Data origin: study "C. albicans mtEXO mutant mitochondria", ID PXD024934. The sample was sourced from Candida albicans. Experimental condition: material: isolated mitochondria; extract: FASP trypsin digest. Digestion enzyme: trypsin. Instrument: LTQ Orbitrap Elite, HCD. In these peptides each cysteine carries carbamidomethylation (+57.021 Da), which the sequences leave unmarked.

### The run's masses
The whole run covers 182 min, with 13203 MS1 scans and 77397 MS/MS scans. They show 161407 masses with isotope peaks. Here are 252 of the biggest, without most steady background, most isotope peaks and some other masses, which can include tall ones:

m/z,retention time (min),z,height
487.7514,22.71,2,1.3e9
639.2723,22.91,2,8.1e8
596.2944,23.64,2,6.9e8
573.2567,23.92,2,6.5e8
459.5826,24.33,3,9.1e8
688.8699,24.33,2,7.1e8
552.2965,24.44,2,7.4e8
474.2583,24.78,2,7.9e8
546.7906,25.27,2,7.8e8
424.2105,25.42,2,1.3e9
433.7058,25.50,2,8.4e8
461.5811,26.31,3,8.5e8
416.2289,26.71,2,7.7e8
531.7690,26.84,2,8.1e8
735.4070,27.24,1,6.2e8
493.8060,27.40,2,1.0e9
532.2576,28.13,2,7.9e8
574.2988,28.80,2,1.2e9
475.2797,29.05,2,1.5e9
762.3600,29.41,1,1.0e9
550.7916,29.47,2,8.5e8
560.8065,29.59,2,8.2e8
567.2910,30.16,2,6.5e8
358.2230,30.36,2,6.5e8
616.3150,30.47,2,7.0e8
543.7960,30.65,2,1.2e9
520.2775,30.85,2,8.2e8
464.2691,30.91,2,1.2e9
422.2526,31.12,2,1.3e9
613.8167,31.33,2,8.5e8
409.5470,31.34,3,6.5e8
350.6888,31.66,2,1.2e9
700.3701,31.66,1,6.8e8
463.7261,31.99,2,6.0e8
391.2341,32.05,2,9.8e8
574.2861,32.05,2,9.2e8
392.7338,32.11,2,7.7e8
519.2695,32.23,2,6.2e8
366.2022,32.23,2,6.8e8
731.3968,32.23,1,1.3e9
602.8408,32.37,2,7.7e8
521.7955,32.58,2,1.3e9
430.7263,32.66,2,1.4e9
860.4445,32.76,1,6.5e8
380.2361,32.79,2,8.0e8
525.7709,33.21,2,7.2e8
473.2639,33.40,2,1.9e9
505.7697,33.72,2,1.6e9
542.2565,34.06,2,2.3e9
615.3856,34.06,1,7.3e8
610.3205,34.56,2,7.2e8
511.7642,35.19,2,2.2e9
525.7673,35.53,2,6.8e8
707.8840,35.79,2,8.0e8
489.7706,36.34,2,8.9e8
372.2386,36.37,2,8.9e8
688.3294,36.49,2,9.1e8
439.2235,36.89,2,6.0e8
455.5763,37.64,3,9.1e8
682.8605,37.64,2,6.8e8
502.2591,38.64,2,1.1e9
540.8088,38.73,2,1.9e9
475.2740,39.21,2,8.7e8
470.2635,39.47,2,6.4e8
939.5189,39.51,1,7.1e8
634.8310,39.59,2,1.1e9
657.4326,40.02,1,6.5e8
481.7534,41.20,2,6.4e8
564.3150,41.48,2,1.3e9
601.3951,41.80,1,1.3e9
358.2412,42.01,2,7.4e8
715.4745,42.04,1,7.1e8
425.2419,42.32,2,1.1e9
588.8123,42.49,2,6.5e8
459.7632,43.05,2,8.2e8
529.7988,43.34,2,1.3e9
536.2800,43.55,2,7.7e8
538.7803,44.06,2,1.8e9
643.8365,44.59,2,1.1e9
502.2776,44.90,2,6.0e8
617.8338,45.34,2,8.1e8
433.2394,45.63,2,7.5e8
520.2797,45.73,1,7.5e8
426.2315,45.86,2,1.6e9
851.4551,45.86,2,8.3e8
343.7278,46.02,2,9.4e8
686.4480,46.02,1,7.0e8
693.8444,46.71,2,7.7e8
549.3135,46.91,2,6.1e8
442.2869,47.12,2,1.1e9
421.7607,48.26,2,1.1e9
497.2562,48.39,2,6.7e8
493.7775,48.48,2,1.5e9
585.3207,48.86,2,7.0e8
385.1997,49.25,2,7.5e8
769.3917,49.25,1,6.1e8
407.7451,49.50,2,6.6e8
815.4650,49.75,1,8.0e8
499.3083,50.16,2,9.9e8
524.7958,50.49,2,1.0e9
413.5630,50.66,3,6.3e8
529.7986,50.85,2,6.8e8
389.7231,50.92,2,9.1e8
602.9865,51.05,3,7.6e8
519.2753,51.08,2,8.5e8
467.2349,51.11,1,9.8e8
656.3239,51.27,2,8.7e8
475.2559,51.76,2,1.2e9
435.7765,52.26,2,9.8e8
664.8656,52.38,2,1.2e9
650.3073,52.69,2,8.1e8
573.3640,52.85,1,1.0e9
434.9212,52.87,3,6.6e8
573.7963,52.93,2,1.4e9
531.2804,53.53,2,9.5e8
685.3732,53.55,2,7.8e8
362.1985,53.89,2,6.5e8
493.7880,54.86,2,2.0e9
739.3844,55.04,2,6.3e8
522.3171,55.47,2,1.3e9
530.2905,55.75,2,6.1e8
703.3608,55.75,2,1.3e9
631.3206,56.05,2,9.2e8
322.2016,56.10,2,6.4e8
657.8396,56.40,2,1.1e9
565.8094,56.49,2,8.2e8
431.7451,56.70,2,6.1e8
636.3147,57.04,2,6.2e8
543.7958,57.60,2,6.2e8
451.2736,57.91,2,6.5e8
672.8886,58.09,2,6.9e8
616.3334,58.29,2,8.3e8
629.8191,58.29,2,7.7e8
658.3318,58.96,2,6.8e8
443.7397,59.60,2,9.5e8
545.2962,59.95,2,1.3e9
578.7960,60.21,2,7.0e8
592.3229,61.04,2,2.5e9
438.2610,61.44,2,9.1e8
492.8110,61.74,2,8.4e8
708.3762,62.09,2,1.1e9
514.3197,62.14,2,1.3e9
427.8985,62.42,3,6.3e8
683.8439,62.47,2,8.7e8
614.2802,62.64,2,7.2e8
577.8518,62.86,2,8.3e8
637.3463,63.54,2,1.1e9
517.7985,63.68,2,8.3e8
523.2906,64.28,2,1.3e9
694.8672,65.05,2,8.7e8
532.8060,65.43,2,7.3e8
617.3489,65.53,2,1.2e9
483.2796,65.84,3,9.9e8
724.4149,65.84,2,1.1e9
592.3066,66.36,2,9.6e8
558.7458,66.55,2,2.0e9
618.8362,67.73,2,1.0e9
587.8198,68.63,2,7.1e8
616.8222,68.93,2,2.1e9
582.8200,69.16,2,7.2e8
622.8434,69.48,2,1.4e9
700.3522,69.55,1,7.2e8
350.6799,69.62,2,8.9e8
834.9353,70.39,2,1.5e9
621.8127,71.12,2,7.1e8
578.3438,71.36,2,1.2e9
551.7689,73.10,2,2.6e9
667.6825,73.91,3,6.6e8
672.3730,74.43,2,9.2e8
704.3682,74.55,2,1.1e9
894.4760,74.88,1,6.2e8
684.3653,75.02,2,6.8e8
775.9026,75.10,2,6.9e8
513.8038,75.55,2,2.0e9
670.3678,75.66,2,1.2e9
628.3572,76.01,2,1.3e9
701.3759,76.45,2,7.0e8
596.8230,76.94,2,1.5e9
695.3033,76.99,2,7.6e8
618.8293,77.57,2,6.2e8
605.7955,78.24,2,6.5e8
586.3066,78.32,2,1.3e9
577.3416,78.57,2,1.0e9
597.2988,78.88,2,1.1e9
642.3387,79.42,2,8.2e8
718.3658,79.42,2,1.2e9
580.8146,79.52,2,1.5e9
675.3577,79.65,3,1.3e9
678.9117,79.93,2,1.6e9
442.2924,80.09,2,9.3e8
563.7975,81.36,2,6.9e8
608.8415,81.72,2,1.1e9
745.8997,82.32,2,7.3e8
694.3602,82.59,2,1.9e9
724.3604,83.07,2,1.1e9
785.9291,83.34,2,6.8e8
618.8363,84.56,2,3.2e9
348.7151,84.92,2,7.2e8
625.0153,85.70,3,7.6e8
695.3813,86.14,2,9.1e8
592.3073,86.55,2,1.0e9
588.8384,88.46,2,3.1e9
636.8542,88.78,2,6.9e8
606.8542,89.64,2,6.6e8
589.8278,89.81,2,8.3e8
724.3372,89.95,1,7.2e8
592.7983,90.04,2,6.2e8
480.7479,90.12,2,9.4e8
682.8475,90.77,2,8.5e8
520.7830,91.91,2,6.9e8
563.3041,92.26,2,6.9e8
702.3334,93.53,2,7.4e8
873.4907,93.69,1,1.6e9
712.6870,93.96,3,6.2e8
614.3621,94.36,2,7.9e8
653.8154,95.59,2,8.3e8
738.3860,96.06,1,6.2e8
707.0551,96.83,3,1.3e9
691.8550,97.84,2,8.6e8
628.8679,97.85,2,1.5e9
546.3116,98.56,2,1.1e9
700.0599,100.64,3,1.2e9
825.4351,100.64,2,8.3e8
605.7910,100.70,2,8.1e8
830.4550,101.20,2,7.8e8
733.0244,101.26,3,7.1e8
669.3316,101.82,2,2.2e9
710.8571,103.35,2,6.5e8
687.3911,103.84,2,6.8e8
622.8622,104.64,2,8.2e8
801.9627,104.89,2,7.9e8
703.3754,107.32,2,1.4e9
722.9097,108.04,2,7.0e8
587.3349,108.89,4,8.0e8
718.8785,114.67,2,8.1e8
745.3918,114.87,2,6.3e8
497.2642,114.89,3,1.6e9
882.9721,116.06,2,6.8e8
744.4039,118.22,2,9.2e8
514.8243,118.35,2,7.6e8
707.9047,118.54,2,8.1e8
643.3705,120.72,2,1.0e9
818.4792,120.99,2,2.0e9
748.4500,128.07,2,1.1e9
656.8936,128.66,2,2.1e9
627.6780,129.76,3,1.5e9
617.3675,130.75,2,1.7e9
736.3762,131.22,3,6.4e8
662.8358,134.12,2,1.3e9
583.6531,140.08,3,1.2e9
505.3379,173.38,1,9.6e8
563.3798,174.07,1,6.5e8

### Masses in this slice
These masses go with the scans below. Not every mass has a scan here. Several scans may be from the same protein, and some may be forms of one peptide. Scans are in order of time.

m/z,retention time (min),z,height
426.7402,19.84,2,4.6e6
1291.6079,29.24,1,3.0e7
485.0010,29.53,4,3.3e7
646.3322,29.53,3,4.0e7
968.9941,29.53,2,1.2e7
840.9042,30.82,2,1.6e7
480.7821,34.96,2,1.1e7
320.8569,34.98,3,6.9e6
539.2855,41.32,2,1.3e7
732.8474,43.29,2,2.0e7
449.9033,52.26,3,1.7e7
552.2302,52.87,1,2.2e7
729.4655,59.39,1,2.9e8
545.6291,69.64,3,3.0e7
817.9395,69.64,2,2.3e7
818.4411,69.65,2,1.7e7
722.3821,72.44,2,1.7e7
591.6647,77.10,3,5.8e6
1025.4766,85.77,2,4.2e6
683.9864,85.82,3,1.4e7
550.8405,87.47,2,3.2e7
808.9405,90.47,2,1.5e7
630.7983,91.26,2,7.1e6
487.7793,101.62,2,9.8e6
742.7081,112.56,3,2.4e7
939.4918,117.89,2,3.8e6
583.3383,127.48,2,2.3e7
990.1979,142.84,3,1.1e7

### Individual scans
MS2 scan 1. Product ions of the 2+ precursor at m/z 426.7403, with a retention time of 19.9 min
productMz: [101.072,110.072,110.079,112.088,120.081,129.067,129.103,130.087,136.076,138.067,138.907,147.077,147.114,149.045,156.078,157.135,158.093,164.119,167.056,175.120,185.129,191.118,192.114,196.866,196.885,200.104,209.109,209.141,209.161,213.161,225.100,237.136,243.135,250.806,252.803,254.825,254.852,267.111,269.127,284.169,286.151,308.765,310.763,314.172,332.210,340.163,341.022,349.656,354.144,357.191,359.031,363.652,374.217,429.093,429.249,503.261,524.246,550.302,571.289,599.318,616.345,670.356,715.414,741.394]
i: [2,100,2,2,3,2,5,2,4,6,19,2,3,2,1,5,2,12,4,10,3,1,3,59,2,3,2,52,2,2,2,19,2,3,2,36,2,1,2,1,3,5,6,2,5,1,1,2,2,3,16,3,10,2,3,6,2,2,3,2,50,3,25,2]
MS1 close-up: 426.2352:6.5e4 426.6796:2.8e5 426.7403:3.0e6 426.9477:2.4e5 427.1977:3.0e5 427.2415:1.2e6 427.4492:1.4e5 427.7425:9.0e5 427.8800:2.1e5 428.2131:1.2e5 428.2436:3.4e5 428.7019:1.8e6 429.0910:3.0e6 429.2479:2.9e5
Peptide: HVLEAQR, 0.99
Source protein: Mcu1p (MCU1, Q5AKZ4)
Fragment annotation: 110.072 H immonium, 209.141 a2+, 616.345 y5+, 715.414 y6+, 237.136 b2+, 374.217 y3+, 175.120 y1+, 503.261 y4+, 332.210 b3-H2O+, 357.191 y3-NH3+, 286.151 y2-NH3+, 200.104 internal AQ, 158.093 y1-NH3+, 112.088 R-NH3 immonium, 213.161 internal VL, 243.135 internal LE, 550.302 b5+, 101.072 Q immonium, 599.318 y5-NH3+, 314.172 internal LEA

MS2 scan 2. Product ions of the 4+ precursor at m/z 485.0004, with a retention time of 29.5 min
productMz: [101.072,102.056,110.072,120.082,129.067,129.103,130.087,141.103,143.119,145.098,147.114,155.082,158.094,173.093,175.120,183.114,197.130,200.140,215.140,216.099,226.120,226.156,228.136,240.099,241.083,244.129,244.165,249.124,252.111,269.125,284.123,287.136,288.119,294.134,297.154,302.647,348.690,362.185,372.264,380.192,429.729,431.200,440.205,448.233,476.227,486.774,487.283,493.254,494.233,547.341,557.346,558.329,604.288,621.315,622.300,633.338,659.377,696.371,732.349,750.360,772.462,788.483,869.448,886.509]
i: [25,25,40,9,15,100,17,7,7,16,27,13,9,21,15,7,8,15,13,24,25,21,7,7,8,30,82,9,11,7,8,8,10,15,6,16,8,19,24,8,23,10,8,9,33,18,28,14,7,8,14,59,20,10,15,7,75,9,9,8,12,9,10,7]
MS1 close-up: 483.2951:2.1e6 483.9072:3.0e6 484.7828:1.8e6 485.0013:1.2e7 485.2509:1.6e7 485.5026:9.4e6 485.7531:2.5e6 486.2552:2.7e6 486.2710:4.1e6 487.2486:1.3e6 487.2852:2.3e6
Peptide: ELHNQQEATNITADKPK, 0.99
Source protein: Mcu1p (MCU1, Q5AKZ4)
Fragment annotation: 129.103 y1-H2O+, 244.165 y2+, 659.377 y6+, 558.329 y5+, 110.072 H immonium, 476.227 b4-H2O+, 244.129 internal DK, 487.283 y4+, 147.114 y1+, 101.072 Q immonium, 102.056 a1+, 372.264 y3+, 216.099 internal TN, 173.093 internal AT, 226.156 y2-H2O+, 604.288 b5-H2O+, 362.185 b3-H2O+, 130.087 y1-NH3+, 145.098 internal AT-CO, 302.647 b5-H2O++, 622.300 b5+, 200.140 internal NI-CO, 493.254 internal LHNQ, 155.082 internal AT-H2O, 215.140 a2+, 772.462 y7+, 252.111 internal HN, 431.200 b7-H2O++, 288.119 internal TAD, 732.349 b6-H2O+, 380.192 b3+, 287.136 internal ATN, 750.360 b6+, 440.205 b7++, 494.233 b4+, 269.125 internal ATN-H2O, 886.509 y8+, 228.136 internal NI

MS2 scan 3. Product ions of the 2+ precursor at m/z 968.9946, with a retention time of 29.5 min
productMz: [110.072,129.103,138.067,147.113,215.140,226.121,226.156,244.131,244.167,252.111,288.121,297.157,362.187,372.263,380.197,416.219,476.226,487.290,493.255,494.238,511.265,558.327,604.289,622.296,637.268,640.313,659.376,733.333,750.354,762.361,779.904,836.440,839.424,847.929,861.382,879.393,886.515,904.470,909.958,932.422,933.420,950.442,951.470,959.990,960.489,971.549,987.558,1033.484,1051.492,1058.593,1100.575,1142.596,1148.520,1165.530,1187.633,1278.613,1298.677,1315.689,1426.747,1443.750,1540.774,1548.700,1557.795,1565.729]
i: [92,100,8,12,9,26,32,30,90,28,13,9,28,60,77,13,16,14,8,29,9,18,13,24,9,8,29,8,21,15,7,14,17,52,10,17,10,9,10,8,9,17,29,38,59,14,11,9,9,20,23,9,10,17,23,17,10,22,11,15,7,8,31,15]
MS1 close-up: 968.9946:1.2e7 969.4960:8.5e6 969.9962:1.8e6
Same neutral mass as scan 2, at another charge and at about the same time. Recurring here: that scan's b6+, y1+, y2+, y3+, y4+, y5+, y6+ and y8+.
Peptide: ELHNQQEATNITADKPK, 0.99
Source protein: Mcu1p (MCU1, Q5AKZ4)
Fragment annotation: 129.103 y1-H2O+, 110.072 H immonium, 244.167 y2+, 380.197 b3+, 372.263 y3+, 960.489 p-NH3++, 847.929 y15++, 959.990 p-H2O++, 226.156 y2-H2O+, 1557.795 y14+, 244.131 internal DK, 659.376 y6+, 494.238 b4+, 362.187 b3-H2O+, 252.111 internal HN, 622.296 b5+, 1187.633 y11+, 1315.689 y12+, 750.354 b6+, 1058.593 y10+, 558.327 y5+, 839.424 y15-NH3++, 879.393 b7+, 950.442 b8+, 1165.530 b10+, 1278.613 b11+, 476.226 b4-H2O+, 1443.750 y13+, 1565.729 b14+, 487.290 y4+, 604.289 b5-H2O+, 416.219 internal TADK, 288.121 internal TAD, 147.113 y1+, 987.558 y9+, 1298.677 y12-NH3+, 886.515 y8+, 861.382 b7-H2O+, 215.140 a2+, 1051.492 b9+, 1033.484 b9-H2O+, 904.470 y16++, 933.420 b8-NH3+, 733.333 b6-NH3+, 493.255 internal LHNQ, 932.422 b8-H2O+, 1548.700 b14-NH3+, 1540.774 y14-NH3+

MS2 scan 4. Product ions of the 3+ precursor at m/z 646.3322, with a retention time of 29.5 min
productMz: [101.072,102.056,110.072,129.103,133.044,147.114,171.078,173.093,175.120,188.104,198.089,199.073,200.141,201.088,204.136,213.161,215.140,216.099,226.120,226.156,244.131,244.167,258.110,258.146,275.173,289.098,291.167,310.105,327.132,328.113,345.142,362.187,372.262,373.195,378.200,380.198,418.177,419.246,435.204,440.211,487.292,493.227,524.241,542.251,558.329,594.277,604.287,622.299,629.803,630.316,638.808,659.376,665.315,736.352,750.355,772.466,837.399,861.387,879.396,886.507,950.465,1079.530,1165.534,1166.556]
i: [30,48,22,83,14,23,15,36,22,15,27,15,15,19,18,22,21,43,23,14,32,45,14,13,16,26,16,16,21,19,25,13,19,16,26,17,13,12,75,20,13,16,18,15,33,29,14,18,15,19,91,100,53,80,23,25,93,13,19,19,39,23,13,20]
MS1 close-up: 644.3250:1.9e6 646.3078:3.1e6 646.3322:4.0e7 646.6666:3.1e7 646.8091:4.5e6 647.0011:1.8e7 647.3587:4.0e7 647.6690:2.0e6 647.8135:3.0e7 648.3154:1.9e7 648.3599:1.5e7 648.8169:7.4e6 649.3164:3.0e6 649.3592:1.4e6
Same neutral mass as scan 3, at another charge and at about the same time. The peaks in common include that scan's b10+, y1+, y2+, y3+, y4+, y5+, y6+ and y8+.
Peptide: ELHNQQEATNITADKPK, 0.99
Source protein: Mcu1p (MCU1, Q5AKZ4)
Fragment annotation: 659.376 y6+, 129.103 y1-H2O+, 102.056 a1+, 244.167 y2+, 558.329 y5+, 101.072 Q immonium, 772.466 y7+, 147.114 y1+, 750.355 b6+, 110.072 H immonium, 215.140 a2+, 372.262 y3+, 886.507 y8+, 879.396 b7+, 622.299 b5+, 380.198 b3+, 604.287 b5-H2O+, 226.156 y2-H2O+, 1165.534 b10+, 362.187 b3-H2O+, 861.387 b7-H2O+, 487.292 y4+

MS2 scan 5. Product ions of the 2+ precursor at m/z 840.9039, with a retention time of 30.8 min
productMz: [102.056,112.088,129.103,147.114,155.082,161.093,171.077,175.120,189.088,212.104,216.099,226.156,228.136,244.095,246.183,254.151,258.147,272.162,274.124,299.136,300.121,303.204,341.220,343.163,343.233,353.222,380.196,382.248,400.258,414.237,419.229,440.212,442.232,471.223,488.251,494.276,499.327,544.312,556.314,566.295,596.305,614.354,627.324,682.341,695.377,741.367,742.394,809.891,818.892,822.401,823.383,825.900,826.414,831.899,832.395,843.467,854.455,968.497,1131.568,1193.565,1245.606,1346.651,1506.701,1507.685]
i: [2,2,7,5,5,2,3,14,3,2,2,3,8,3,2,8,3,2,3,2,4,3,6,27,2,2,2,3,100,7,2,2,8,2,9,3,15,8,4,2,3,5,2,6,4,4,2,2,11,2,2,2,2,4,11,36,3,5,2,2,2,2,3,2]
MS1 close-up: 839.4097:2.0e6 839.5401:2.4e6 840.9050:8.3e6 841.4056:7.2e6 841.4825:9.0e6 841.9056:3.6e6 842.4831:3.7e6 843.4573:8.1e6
Peptide: TSETNYNLNRPSER, 0.90
Source protein: Mcu1p (MCU1, Q5AKZ4)
Fragment annotation: 175.120 y1+, 832.395 p-NH3++, 488.251 y4+, 682.341 y11++, 968.497 y8-NH3+, 831.899 p-H2O++, 741.367 y6-NH3+, 300.121 b3-H2O+, 1506.701 b13+, 189.088 b2+, 171.077 b2-H2O+, 854.455 y7-NH3+, 1131.568 y9-NH3+, 102.056 E immonium, 627.324 y5-NH3+, 1193.565 b10+, 1245.606 y10-NH3+, 1346.651 y11-NH3+, 161.093 a2+, 112.088 R-NH3 immonium, 471.223 y4-NH3+

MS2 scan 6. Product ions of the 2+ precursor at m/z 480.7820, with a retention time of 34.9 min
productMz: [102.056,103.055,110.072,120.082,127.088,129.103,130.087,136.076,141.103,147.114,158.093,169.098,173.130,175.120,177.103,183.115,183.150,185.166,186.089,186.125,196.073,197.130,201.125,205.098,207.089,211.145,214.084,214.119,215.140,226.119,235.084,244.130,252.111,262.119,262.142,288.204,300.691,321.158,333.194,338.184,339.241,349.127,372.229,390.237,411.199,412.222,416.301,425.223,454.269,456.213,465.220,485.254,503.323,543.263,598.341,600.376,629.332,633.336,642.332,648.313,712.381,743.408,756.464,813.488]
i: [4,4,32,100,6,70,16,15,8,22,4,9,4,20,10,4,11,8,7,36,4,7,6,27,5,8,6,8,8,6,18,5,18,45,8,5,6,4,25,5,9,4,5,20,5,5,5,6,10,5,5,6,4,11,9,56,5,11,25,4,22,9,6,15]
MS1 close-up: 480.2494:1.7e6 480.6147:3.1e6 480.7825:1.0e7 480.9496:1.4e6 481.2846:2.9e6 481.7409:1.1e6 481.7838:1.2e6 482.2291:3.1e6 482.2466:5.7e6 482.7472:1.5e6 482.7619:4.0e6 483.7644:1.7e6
Peptide: FGGVPIKDK, 0.99
Source protein: Mitochondrial thiamine pyrophosphate carrier 1 (CAALFM_C107820WA, Q5A7A9)
Fragment annotation: 120.082 F immonium, 129.103 y1-H2O+, 600.376 y5+, 262.119 b3+, 205.098 b2+, 147.114 y1+, 390.237 y3+, 130.087 y1-NH3+, 813.488 y8+, 177.103 a2+, 454.269 internal PIKD, 339.241 internal PIK, 262.142 y2+, 214.119 internal GGV, 756.464 y7+, 300.691 y5++, 372.229 y3-H2O+, 244.130 y2-H2O+, 503.323 y4+

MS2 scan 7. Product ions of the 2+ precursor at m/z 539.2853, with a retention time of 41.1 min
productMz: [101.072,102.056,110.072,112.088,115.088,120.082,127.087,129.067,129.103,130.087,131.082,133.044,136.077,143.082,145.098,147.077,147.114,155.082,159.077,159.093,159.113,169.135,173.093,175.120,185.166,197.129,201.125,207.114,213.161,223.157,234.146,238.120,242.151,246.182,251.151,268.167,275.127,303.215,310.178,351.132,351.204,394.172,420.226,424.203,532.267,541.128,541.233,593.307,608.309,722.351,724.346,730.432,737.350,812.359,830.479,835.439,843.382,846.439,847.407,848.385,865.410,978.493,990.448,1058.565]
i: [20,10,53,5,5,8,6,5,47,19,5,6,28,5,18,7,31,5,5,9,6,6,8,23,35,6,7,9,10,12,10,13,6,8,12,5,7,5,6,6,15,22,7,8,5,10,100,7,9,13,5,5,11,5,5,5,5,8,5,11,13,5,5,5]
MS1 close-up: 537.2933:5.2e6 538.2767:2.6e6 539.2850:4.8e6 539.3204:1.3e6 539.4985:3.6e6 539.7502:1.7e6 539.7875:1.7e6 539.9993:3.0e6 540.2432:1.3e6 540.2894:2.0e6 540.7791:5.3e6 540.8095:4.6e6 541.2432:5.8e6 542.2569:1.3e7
Peptide: VLQESTWSK, 0.99
Source protein: S-adenosylmethionine-homocysteine S-methyltransferase (SAM4, A0A1D8PEB0)
Fragment annotation: 129.103 y1-H2O+, 185.166 a2+, 147.114 y1+, 101.072 Q immonium, 130.087 y1-NH3+, 865.410 y7+, 848.385 y7-NH3+, 737.350 y6+, 213.161 b2+, 102.056 E immonium, 234.146 y2+, 159.093 W immonium, 608.309 y5+, 424.203 y7-H2O++, 420.226 y3+, 847.407 y7-H2O+, 978.493 y8+

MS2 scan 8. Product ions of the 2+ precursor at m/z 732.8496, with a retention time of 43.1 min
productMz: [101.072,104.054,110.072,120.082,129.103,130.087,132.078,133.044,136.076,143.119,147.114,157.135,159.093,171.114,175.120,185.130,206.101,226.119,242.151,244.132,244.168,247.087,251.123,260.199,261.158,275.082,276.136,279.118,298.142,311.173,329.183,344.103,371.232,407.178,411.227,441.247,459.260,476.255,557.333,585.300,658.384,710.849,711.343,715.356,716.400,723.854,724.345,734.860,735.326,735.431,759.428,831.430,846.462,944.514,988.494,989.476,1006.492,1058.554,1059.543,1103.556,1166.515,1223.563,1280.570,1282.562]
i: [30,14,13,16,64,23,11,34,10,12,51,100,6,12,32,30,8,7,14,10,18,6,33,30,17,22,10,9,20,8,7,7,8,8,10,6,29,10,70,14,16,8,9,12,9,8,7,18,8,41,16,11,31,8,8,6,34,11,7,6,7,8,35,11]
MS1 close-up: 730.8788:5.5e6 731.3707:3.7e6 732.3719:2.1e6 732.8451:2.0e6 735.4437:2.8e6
Peptide: AIGGCCSTTPAEIK, 0.99
Source protein: S-adenosylmethionine-homocysteine S-methyltransferase (SAM4, A0A1D8PEB0)
Fragment annotation: 157.135 a2+, 557.333 y5+, 129.103 y1-H2O+, 147.114 y1+, 1280.570 y12+, 133.044 C(cam) immonium, 1006.492 y9+, 846.462 y8+, 185.130 b2+, 260.199 y2+, 130.087 y1-NH3+, 275.082 internal GGC, 298.142 internal PAE, 658.384 y6+, 759.428 y7+, 242.151 b3+, 143.119 internal IG-CO, 171.114 internal IG, 411.227 internal PAEI, 371.232 y3-H2O+, 1166.515 y10+, 989.476 y9-NH3+
Further peaks fit a co-eluting peptide: MFQNLDKEPTNK [z=2] - 261.158 y2+, 279.118 b2+, 407.178 b3+, 459.260 y4+, 716.400 y6+, 831.430 y7+, 944.514 y8+, 1058.554 y9+

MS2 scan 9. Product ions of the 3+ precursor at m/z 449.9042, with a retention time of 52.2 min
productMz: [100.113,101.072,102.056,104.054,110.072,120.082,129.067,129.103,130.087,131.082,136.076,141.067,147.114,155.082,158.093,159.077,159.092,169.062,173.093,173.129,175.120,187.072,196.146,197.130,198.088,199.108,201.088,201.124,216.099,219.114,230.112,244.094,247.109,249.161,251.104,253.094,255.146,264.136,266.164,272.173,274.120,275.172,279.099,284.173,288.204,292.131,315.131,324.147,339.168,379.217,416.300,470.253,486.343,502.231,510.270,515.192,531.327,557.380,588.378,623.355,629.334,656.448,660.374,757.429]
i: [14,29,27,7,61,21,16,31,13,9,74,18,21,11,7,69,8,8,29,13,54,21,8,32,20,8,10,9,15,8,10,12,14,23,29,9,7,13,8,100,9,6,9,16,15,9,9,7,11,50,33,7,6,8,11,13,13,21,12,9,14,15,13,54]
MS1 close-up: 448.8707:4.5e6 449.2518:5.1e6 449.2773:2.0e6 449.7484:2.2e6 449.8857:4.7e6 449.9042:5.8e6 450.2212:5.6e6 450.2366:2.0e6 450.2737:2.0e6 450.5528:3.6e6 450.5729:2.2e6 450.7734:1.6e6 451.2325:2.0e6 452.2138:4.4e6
Peptide: DAQYIPEDIRK, 0.99
Source protein: Mcu1p (MCU1, Q5AKZ4)
Fragment annotation: 136.076 Y immonium, 159.077 a2+, 757.429 y6+, 379.217 y6++, 416.300 y3+, 129.103 y1-H2O+, 101.072 Q immonium, 102.056 E immonium, 147.114 y1+, 187.072 b2+, 130.087 y1-NH3+, 531.327 y4+, 660.374 y5+, 315.131 b3+, 266.164 y4++, 169.062 b2-H2O+

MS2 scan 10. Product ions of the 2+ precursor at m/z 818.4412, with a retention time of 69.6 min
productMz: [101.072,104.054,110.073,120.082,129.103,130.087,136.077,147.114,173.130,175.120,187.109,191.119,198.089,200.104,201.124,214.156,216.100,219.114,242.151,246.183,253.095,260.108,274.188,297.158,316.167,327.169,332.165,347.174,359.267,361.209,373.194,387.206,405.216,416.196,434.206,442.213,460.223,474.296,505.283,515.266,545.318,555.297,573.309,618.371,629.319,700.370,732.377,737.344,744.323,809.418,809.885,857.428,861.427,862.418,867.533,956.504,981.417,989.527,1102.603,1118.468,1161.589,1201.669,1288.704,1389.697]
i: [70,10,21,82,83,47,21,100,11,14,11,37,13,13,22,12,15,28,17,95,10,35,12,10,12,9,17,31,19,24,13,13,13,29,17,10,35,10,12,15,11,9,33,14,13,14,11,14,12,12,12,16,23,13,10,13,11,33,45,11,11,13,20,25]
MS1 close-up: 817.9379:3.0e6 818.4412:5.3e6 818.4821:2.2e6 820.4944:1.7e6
Peptide: FAQSVLKEEEIDVK at M+1, 0.99
Source protein: Mcu1p (MCU1, Q5AKZ4)
Fragment annotation: 147.114 y1+, 246.183 y2+, 129.103 y1-H2O+, 120.082 F immonium, 101.072 Q immonium, 130.087 y1-NH3+, 1102.603 y9+, 191.119 a2+, 989.527 y8+, 347.174 b3+, 416.196 b4-H2O+, 219.114 b2+, 1389.697 b12+, 361.209 y3+, 861.427 y7+, 1288.704 y11+, 434.206 b4+, 515.266 b5-H2O+, 216.100 internal QS, 700.370 y12-NH3++, 1201.669 y10+, 629.319 b11-NH3++, 198.089 internal QS-H2O, 200.104 internal AQ, 809.418 p-NH3++, 187.109 internal SV, 1161.589 b10+, 732.377 y6+, 474.296 y4+

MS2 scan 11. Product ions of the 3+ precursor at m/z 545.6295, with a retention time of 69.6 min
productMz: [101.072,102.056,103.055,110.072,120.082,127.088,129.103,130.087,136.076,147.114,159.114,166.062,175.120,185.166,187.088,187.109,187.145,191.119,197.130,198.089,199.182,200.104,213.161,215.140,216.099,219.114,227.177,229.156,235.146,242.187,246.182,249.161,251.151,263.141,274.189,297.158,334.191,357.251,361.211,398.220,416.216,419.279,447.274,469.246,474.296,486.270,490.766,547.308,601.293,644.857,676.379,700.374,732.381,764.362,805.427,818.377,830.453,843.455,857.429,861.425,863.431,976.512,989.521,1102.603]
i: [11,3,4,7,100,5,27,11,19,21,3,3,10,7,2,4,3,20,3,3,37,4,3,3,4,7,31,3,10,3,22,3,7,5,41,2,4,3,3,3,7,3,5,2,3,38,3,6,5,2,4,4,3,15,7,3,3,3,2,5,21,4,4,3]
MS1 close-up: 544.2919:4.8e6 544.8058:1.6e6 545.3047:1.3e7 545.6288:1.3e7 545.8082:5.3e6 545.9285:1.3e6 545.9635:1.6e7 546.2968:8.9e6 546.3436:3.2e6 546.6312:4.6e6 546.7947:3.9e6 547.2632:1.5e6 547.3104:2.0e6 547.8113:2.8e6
Peptide: FAQSVLKEEEIDVK, 0.99
Source protein: Mcu1p (MCU1, Q5AKZ4)
Fragment annotation: 120.082 F immonium, 129.103 y1-H2O+, 246.182 y2+, 147.114 y1+, 191.119 a2+, 101.072 Q immonium, 130.087 y1-NH3+, 219.114 b2+, 861.425 y7+, 989.521 y8+, 700.374 y12-NH3++, 229.156 y2-NH3+, 102.056 E immonium, 361.211 y3+, 1102.603 y9+, 474.296 y4+, 732.381 y6+, 644.857 y11++

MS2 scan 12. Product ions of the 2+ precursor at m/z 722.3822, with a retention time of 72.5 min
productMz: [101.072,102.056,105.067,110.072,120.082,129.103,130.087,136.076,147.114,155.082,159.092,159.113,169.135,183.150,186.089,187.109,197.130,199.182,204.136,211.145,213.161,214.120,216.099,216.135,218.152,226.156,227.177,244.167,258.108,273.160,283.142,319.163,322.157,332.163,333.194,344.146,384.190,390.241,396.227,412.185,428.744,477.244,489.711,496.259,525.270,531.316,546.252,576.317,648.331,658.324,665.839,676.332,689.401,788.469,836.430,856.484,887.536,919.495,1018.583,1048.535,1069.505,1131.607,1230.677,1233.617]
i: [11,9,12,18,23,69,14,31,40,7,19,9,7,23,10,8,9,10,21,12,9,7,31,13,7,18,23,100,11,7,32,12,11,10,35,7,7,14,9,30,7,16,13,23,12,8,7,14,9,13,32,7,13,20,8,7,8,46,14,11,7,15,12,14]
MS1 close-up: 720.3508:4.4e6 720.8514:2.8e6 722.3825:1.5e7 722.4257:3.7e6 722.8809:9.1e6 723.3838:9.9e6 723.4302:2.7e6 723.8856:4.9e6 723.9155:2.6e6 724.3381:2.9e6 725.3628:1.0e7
Peptide: LPGQEPSGFSSLPK, 0.99
Source protein: Mcu1p (MCU1, Q5AKZ4)
Fragment annotation: 244.167 y2+, 129.103 y1-H2O+, 919.495 y9+, 147.114 y1+, 283.142 internal PGQ, 665.839 y13++, 412.185 internal PGQE, 120.082 F immonium, 183.150 a2+, 226.156 y2-H2O+, 130.087 y1-NH3+, 1233.617 y12+, 525.270 b5+, 211.145 b2+, 101.072 Q immonium, 1048.535 y10+, 396.227 b4+, 102.056 E immonium, 531.316 y5+, 1069.505 b11-H2O+

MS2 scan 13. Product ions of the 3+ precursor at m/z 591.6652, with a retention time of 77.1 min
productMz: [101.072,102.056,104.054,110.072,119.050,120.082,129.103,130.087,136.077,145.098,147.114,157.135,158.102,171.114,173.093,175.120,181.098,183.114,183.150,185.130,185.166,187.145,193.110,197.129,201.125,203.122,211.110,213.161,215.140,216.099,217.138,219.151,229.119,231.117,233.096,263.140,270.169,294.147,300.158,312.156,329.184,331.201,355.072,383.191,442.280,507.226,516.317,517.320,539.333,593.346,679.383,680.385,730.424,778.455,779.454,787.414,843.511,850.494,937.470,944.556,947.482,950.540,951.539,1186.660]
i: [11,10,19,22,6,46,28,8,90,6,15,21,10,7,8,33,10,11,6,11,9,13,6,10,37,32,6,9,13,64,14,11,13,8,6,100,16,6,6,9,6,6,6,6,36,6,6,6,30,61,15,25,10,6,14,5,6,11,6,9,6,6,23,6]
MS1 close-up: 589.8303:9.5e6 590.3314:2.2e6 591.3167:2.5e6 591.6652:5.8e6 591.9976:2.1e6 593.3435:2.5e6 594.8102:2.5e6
Peptide: ITMIQNQTLANELKR, 0.90
Source protein: Mitochondrial thiamine pyrophosphate carrier 1 (CAALFM_C107820WA, Q5A7A9)
Fragment annotation: 175.120 y1+, 104.054 M immonium, 187.145 a2+, 215.140 b2+, 101.072 Q immonium, 730.424 y6+, 197.129 b2-H2O+, 102.056 E immonium, 944.556 y8+, 843.511 y7+, 1186.660 y10+

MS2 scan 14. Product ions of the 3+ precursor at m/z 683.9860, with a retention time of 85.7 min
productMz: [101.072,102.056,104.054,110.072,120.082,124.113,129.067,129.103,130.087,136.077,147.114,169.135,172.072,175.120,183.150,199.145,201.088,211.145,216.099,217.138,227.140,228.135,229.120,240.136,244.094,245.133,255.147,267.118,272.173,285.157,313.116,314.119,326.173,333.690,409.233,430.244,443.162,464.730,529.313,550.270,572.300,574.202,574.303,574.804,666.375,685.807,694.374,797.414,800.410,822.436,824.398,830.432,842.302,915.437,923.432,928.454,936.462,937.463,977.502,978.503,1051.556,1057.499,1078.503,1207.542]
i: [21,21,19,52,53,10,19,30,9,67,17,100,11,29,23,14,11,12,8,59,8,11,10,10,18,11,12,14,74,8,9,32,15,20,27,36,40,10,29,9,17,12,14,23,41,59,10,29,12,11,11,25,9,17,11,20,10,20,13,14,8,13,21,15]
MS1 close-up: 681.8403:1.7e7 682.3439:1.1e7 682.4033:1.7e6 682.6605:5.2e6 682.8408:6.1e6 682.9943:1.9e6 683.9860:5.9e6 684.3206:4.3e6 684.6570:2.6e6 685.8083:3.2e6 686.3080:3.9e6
Peptide: LMGGLNEQEYDDLYHPR, 0.99
Source protein: Mcu1p (MCU1, Q5AKZ4)
Fragment annotation: 272.173 y2+, 136.077 Y immonium, 217.138 a2+, 110.072 H immonium, 175.120 y1+, 409.233 y3+, 102.056 E immonium, 1078.503 y8+, 101.072 Q immonium, 104.054 M immonium, 572.300 y4+, 915.437 y7+, 1207.542 y9+, 255.147 y2-NH3+, 800.410 y6+, 228.135 internal GGL, 245.133 b2+, 285.157 internal GLN

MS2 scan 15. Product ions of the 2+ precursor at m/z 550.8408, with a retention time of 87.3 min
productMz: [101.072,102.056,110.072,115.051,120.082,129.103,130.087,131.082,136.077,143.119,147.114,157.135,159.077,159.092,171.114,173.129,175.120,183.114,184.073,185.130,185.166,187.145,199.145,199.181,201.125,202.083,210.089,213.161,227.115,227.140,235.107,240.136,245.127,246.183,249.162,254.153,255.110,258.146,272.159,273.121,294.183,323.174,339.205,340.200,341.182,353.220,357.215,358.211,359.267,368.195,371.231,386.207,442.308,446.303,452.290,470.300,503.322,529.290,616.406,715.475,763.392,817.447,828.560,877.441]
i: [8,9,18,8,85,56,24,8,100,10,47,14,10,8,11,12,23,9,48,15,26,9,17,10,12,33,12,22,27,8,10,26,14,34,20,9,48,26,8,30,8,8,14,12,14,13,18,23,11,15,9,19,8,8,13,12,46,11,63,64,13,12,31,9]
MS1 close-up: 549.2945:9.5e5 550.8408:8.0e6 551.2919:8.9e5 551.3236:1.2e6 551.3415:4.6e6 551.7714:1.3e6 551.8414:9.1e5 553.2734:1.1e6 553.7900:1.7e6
Peptide: GGSALVLGSIVK, 0.99
Source protein: Mitochondrial thiamine pyrophosphate carrier 1 (CAALFM_C107820WA, Q5A7A9)
Fragment annotation: 715.475 y7+, 616.406 y6+, 129.103 y1-H2O+, 184.073 b3-H2O+, 255.110 b4-H2O+, 147.114 y1+, 503.322 y5+, 246.183 y2+, 202.083 b3+, 828.560 y8+, 273.121 b4+, 258.146 internal LGS, 240.136 internal LGS-H2O, 130.087 y1-NH3+, 358.211 a5+, 386.207 b5+, 357.215 internal VLGS, 368.195 b5-H2O+, 245.127 a4+, 359.267 y3+, 371.231 internal SALV, 446.303 y4+, 115.051 b2+

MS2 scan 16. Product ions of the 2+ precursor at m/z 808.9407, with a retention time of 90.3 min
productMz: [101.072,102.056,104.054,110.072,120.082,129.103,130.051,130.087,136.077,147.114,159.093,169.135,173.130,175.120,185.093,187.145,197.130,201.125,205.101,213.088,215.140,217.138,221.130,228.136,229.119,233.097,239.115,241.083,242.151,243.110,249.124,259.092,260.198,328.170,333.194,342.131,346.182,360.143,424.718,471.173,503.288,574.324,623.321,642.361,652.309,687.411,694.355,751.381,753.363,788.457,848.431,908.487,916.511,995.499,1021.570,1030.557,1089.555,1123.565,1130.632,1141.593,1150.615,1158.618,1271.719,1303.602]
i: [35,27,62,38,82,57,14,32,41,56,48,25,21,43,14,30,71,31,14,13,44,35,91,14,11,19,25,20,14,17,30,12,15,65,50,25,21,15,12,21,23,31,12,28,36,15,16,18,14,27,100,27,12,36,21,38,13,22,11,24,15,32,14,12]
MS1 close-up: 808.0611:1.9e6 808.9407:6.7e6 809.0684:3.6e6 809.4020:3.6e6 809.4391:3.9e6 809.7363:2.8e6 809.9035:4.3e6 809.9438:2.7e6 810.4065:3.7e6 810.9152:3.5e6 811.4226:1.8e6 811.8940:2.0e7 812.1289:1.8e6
Compared with scan 13, the neutral mass is about 156.11 Da lighter. Recurring here: scan 13's b2+. Shifted by that mass: that scan's y6+ to 574.324 (y5+ here), y7+ to 687.411 (y6+ here), y8+ to 788.457 (y7+ here), y10+ to 1030.557 (y9+ here).
Peptide: ITMIQNQTLANELK, 0.99
Source protein: Mitochondrial thiamine pyrophosphate carrier 1 (CAALFM_C107820WA, Q5A7A9)
Fragment annotation: 197.130 b2-H2O+, 328.170 b3-H2O+, 104.054 M immonium, 129.103 y1-H2O+, 147.114 y1+, 215.140 b2+, 1030.557 y9+, 101.072 Q immonium, 1158.618 y10+, 130.087 y1-NH3+, 574.324 y5+, 187.145 a2+, 788.457 y7+, 102.056 E immonium, 1141.593 y10-NH3+, 503.288 y4+, 346.182 b3+, 260.198 y2+, 687.411 y6+, 1271.719 y11+, 916.511 y8+
Further peaks fit a co-eluting peptide: TFTTVADHQTTVQFPVYQGER [z=3] - 175.120 y1+, 249.124 b2+, 652.309 y5+, 751.381 y6+, 848.431 y7+, 995.499 y8+, 1123.565 y9+

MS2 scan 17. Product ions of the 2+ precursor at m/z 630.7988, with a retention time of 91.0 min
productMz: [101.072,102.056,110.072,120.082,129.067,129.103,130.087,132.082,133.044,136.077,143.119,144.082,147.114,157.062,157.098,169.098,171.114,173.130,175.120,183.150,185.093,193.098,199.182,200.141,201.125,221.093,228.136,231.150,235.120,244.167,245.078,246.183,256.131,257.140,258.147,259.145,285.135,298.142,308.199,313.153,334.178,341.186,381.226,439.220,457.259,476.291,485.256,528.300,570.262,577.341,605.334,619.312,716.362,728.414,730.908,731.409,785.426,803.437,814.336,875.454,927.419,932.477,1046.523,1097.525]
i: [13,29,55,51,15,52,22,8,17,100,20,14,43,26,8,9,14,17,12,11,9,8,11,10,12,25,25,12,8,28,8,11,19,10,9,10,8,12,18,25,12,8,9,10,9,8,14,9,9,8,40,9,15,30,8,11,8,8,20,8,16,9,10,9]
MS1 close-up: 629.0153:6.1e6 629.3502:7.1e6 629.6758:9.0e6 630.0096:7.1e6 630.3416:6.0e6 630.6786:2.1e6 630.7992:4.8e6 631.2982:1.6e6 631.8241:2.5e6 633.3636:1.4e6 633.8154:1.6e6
Peptide: YGLIDEMYEK, 0.99
Source protein: Tsr2p (TSR2, Q5AI56)
Fragment annotation: 136.077 Y immonium, 129.103 y1-H2O+, 147.114 y1+, 102.056 E immonium, 221.093 b2+, 130.087 y1-NH3+, 814.336 y6+, 927.419 y7+, 334.178 b3+, 439.220 y3+, 258.147 y2-H2O+, 570.262 y4+, 1097.525 y9+, 193.098 a2+
Further peaks fit a co-eluting peptide: PPIPAEPTENISIFHPK [z=3] - 244.167 y2+, 308.199 b3+, 381.226 y3+, 476.291 b5+, 528.300 y4+, 605.334 b6+, 728.414 y6+, 803.437 b8+, 932.477 b9+, 1046.523 b10+

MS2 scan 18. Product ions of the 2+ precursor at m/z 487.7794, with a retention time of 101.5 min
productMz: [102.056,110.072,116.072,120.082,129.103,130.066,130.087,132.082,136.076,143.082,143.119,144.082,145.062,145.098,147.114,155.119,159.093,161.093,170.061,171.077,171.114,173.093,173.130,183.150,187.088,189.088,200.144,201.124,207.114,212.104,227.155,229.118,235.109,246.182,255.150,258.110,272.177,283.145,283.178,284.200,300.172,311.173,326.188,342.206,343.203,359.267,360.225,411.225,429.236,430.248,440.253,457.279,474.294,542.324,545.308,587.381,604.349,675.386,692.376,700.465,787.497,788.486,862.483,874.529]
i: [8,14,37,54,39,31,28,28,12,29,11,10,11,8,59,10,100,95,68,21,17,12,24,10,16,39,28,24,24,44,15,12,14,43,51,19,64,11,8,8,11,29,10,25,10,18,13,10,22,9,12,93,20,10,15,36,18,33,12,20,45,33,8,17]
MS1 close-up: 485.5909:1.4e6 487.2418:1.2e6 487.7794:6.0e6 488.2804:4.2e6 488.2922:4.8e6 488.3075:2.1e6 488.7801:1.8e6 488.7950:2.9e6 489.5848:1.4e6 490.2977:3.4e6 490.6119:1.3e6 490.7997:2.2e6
Peptide: WLAFPNVK, 0.99
Source protein: S-adenosylmethionine-homocysteine S-methyltransferase (SAM4, A0A1D8PEB0)
Fragment annotation: 159.093 W immonium, 457.279 y4+, 272.177 a2+, 147.114 y1+, 120.082 F immonium, 246.182 y2+, 129.103 y1-H2O+, 675.386 y6+, 311.173 internal PNV, 130.087 y1-NH3+, 604.349 y5+, 360.225 y3+, 440.253 y4-NH3+, 300.172 b2+, 343.203 y3-NH3+

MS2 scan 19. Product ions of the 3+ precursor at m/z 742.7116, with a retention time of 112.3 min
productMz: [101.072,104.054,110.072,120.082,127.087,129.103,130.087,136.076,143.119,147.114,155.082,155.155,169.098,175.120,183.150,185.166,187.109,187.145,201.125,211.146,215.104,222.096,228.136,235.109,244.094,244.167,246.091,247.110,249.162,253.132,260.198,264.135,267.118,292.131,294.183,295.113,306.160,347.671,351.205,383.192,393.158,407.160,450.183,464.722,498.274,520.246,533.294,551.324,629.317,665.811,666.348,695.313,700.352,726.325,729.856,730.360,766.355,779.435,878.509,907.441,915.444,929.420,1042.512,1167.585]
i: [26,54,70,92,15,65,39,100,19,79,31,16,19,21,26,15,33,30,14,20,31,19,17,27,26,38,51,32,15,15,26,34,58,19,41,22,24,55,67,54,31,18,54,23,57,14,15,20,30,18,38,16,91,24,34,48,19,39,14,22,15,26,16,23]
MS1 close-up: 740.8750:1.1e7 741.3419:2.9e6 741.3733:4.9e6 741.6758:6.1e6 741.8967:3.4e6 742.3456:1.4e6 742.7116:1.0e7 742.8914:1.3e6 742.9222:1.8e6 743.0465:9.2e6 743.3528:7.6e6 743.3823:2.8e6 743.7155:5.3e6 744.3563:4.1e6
Peptide: QYVSPHAYLSSDVIDQYIK, 0.90
Source protein: Mitochondrial thiamine pyrophosphate carrier 1 (CAALFM_C107820WA, Q5A7A9)
Fragment annotation: 136.076 Y immonium, 147.114 y1+, 110.072 H immonium, 129.103 y1-H2O+, 347.671 b6-H2O++, 383.192 b7-H2O++, 130.087 y1-NH3+, 779.435 y6+, 666.348 y5+, 264.135 a2+, 929.420 b8-NH3+, 101.072 a1+, 260.198 y2+, 306.160 internal PHA, 1167.585 y10+, 464.722 b8-H2O++, 551.324 y4+, 766.355 b7-NH3+, 292.131 b2+, 665.811 b12-H2O++, 407.160 internal DQY, 695.313 b6-NH3+, 1042.512 b9-NH3+, 520.246 internal IDQY, 878.509 y7+

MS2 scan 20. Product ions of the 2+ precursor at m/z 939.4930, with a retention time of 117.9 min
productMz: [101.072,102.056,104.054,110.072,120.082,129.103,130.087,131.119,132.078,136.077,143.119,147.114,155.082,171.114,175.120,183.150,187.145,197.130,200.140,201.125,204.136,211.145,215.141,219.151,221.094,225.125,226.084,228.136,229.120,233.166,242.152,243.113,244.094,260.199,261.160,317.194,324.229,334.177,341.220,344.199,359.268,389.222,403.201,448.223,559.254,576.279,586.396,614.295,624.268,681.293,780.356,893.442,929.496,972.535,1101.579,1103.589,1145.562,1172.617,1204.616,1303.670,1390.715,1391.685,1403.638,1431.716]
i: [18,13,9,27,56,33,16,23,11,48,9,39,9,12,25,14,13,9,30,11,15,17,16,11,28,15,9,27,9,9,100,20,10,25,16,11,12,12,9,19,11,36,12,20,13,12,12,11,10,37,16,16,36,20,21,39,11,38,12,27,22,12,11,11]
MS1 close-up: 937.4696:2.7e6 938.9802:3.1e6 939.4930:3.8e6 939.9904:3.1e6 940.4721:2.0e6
Peptide: LQFVGETPILVGSSMDGK, 0.99
Source protein: Uncharacterized protein (CAALFM_C505340WA, A0A1D8PP79)
Fragment annotation: 242.152 b2+, 120.082 F immonium, 147.114 y1+, 1103.589 y11+, 681.293 y7+, 389.222 b3+, 129.103 y1-H2O+, 1390.715 y14+, 101.072 Q immonium, 893.442 y9+, 780.356 y8+, 130.087 y1-NH3+, 225.125 b2-NH3+, 204.136 y2+, 102.056 E immonium, 324.229 internal PIL, 1204.616 y12+, 624.268 y6+, 104.054 M immonium
Further peaks fit a co-eluting peptide: YGLNQMAEEQENLVLK [z=2] - 221.094 b2+, 260.199 y2+, 334.177 b3+, 359.268 y3+, 448.223 b4+, 576.279 b5+, 586.396 y5+, 1101.579 y9+, 1172.617 y10+, 1303.670 y11+, 1431.716 y12+

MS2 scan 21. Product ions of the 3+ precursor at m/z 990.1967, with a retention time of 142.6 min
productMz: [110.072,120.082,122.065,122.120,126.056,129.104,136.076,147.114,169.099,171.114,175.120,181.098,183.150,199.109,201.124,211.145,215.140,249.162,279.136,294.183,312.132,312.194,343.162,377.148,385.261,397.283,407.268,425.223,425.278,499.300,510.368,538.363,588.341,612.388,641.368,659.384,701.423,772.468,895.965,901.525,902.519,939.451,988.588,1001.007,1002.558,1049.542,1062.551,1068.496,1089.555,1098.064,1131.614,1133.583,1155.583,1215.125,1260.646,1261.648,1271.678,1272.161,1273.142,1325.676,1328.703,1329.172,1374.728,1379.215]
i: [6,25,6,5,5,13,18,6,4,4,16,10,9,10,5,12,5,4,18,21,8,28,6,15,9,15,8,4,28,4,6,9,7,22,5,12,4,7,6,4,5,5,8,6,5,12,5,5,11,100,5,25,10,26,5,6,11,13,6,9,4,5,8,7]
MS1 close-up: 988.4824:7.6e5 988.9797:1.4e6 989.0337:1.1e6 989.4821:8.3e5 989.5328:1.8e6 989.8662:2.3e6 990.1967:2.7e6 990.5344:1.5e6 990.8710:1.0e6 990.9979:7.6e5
Peptide: not identified

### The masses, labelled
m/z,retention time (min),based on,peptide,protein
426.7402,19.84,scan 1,HVLEAQR,MCU1
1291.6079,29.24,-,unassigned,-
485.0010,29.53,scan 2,ELHNQQEATNITADKPK,MCU1
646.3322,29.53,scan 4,ELHNQQEATNITADKPK,MCU1
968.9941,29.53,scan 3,ELHNQQEATNITADKPK,MCU1
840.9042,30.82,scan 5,TSETNYNLNRPSER,MCU1
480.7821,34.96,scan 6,FGGVPIKDK,Mitochondrial thiamine pyrophosphate carrier 1 (Q5A7A9)
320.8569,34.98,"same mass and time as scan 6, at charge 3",FGGVPIKDK,Mitochondrial thiamine pyrophosphate carrier 1 (Q5A7A9)
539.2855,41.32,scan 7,VLQESTWSK,SAM4
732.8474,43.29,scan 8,AIGGCCSTTPAEIK,SAM4
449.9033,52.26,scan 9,DAQYIPEDIRK,MCU1
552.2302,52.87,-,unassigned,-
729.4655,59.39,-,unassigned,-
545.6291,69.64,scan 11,FAQSVLKEEEIDVK,MCU1
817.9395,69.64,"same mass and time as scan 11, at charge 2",FAQSVLKEEEIDVK,MCU1
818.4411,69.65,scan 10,FAQSVLKEEEIDVK at M+1,MCU1
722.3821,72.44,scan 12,LPGQEPSGFSSLPK,MCU1
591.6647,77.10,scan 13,ITMIQNQTLANELKR,Mitochondrial thiamine pyrophosphate carrier 1 (Q5A7A9)
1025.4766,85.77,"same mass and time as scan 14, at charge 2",LMGGLNEQEYDDLYHPR,MCU1
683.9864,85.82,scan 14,LMGGLNEQEYDDLYHPR,MCU1
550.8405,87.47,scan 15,GGSALVLGSIVK,Mitochondrial thiamine pyrophosphate carrier 1 (Q5A7A9)
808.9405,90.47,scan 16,ITMIQNQTLANELK,Mitochondrial thiamine pyrophosphate carrier 1 (Q5A7A9)
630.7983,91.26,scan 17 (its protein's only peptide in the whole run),YGLIDEMYEK,TSR2 (rests on one peptide)
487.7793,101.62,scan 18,WLAFPNVK,SAM4
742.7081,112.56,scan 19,QYVSPHAYLSSDVIDQYIK,Mitochondrial thiamine pyrophosphate carrier 1 (Q5A7A9)
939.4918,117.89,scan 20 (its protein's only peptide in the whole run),LQFVGETPILVGSSMDGK,Uncharacterized protein (A0A1D8PP79) (rests on one peptide)
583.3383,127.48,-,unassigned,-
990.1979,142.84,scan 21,unassigned,-

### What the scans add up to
- Scans 1, 2, 3, 4, 5, 9, 10, 11, 12 and 14: 7 peptides of Mcu1p (MCU1, Q5AKZ4). These scans cover residues 55-68, 157-173, 184-215 and 234-264 of its 271 residues.
- Scans 6, 13, 15, 16 and 19: 5 peptides of Mitochondrial thiamine pyrophosphate carrier 1 (CAALFM_C107820WA, Q5A7A9). These scans cover residues 70-81, 136-150, 180-198 and 203-211 of its 386 residues.
- Scans 7, 8 and 18: 3 peptides of S-adenosylmethionine-homocysteine S-methyltransferase (SAM4, A0A1D8PEB0). These scans cover residues 269-277 and 282-303 of its 311 residues.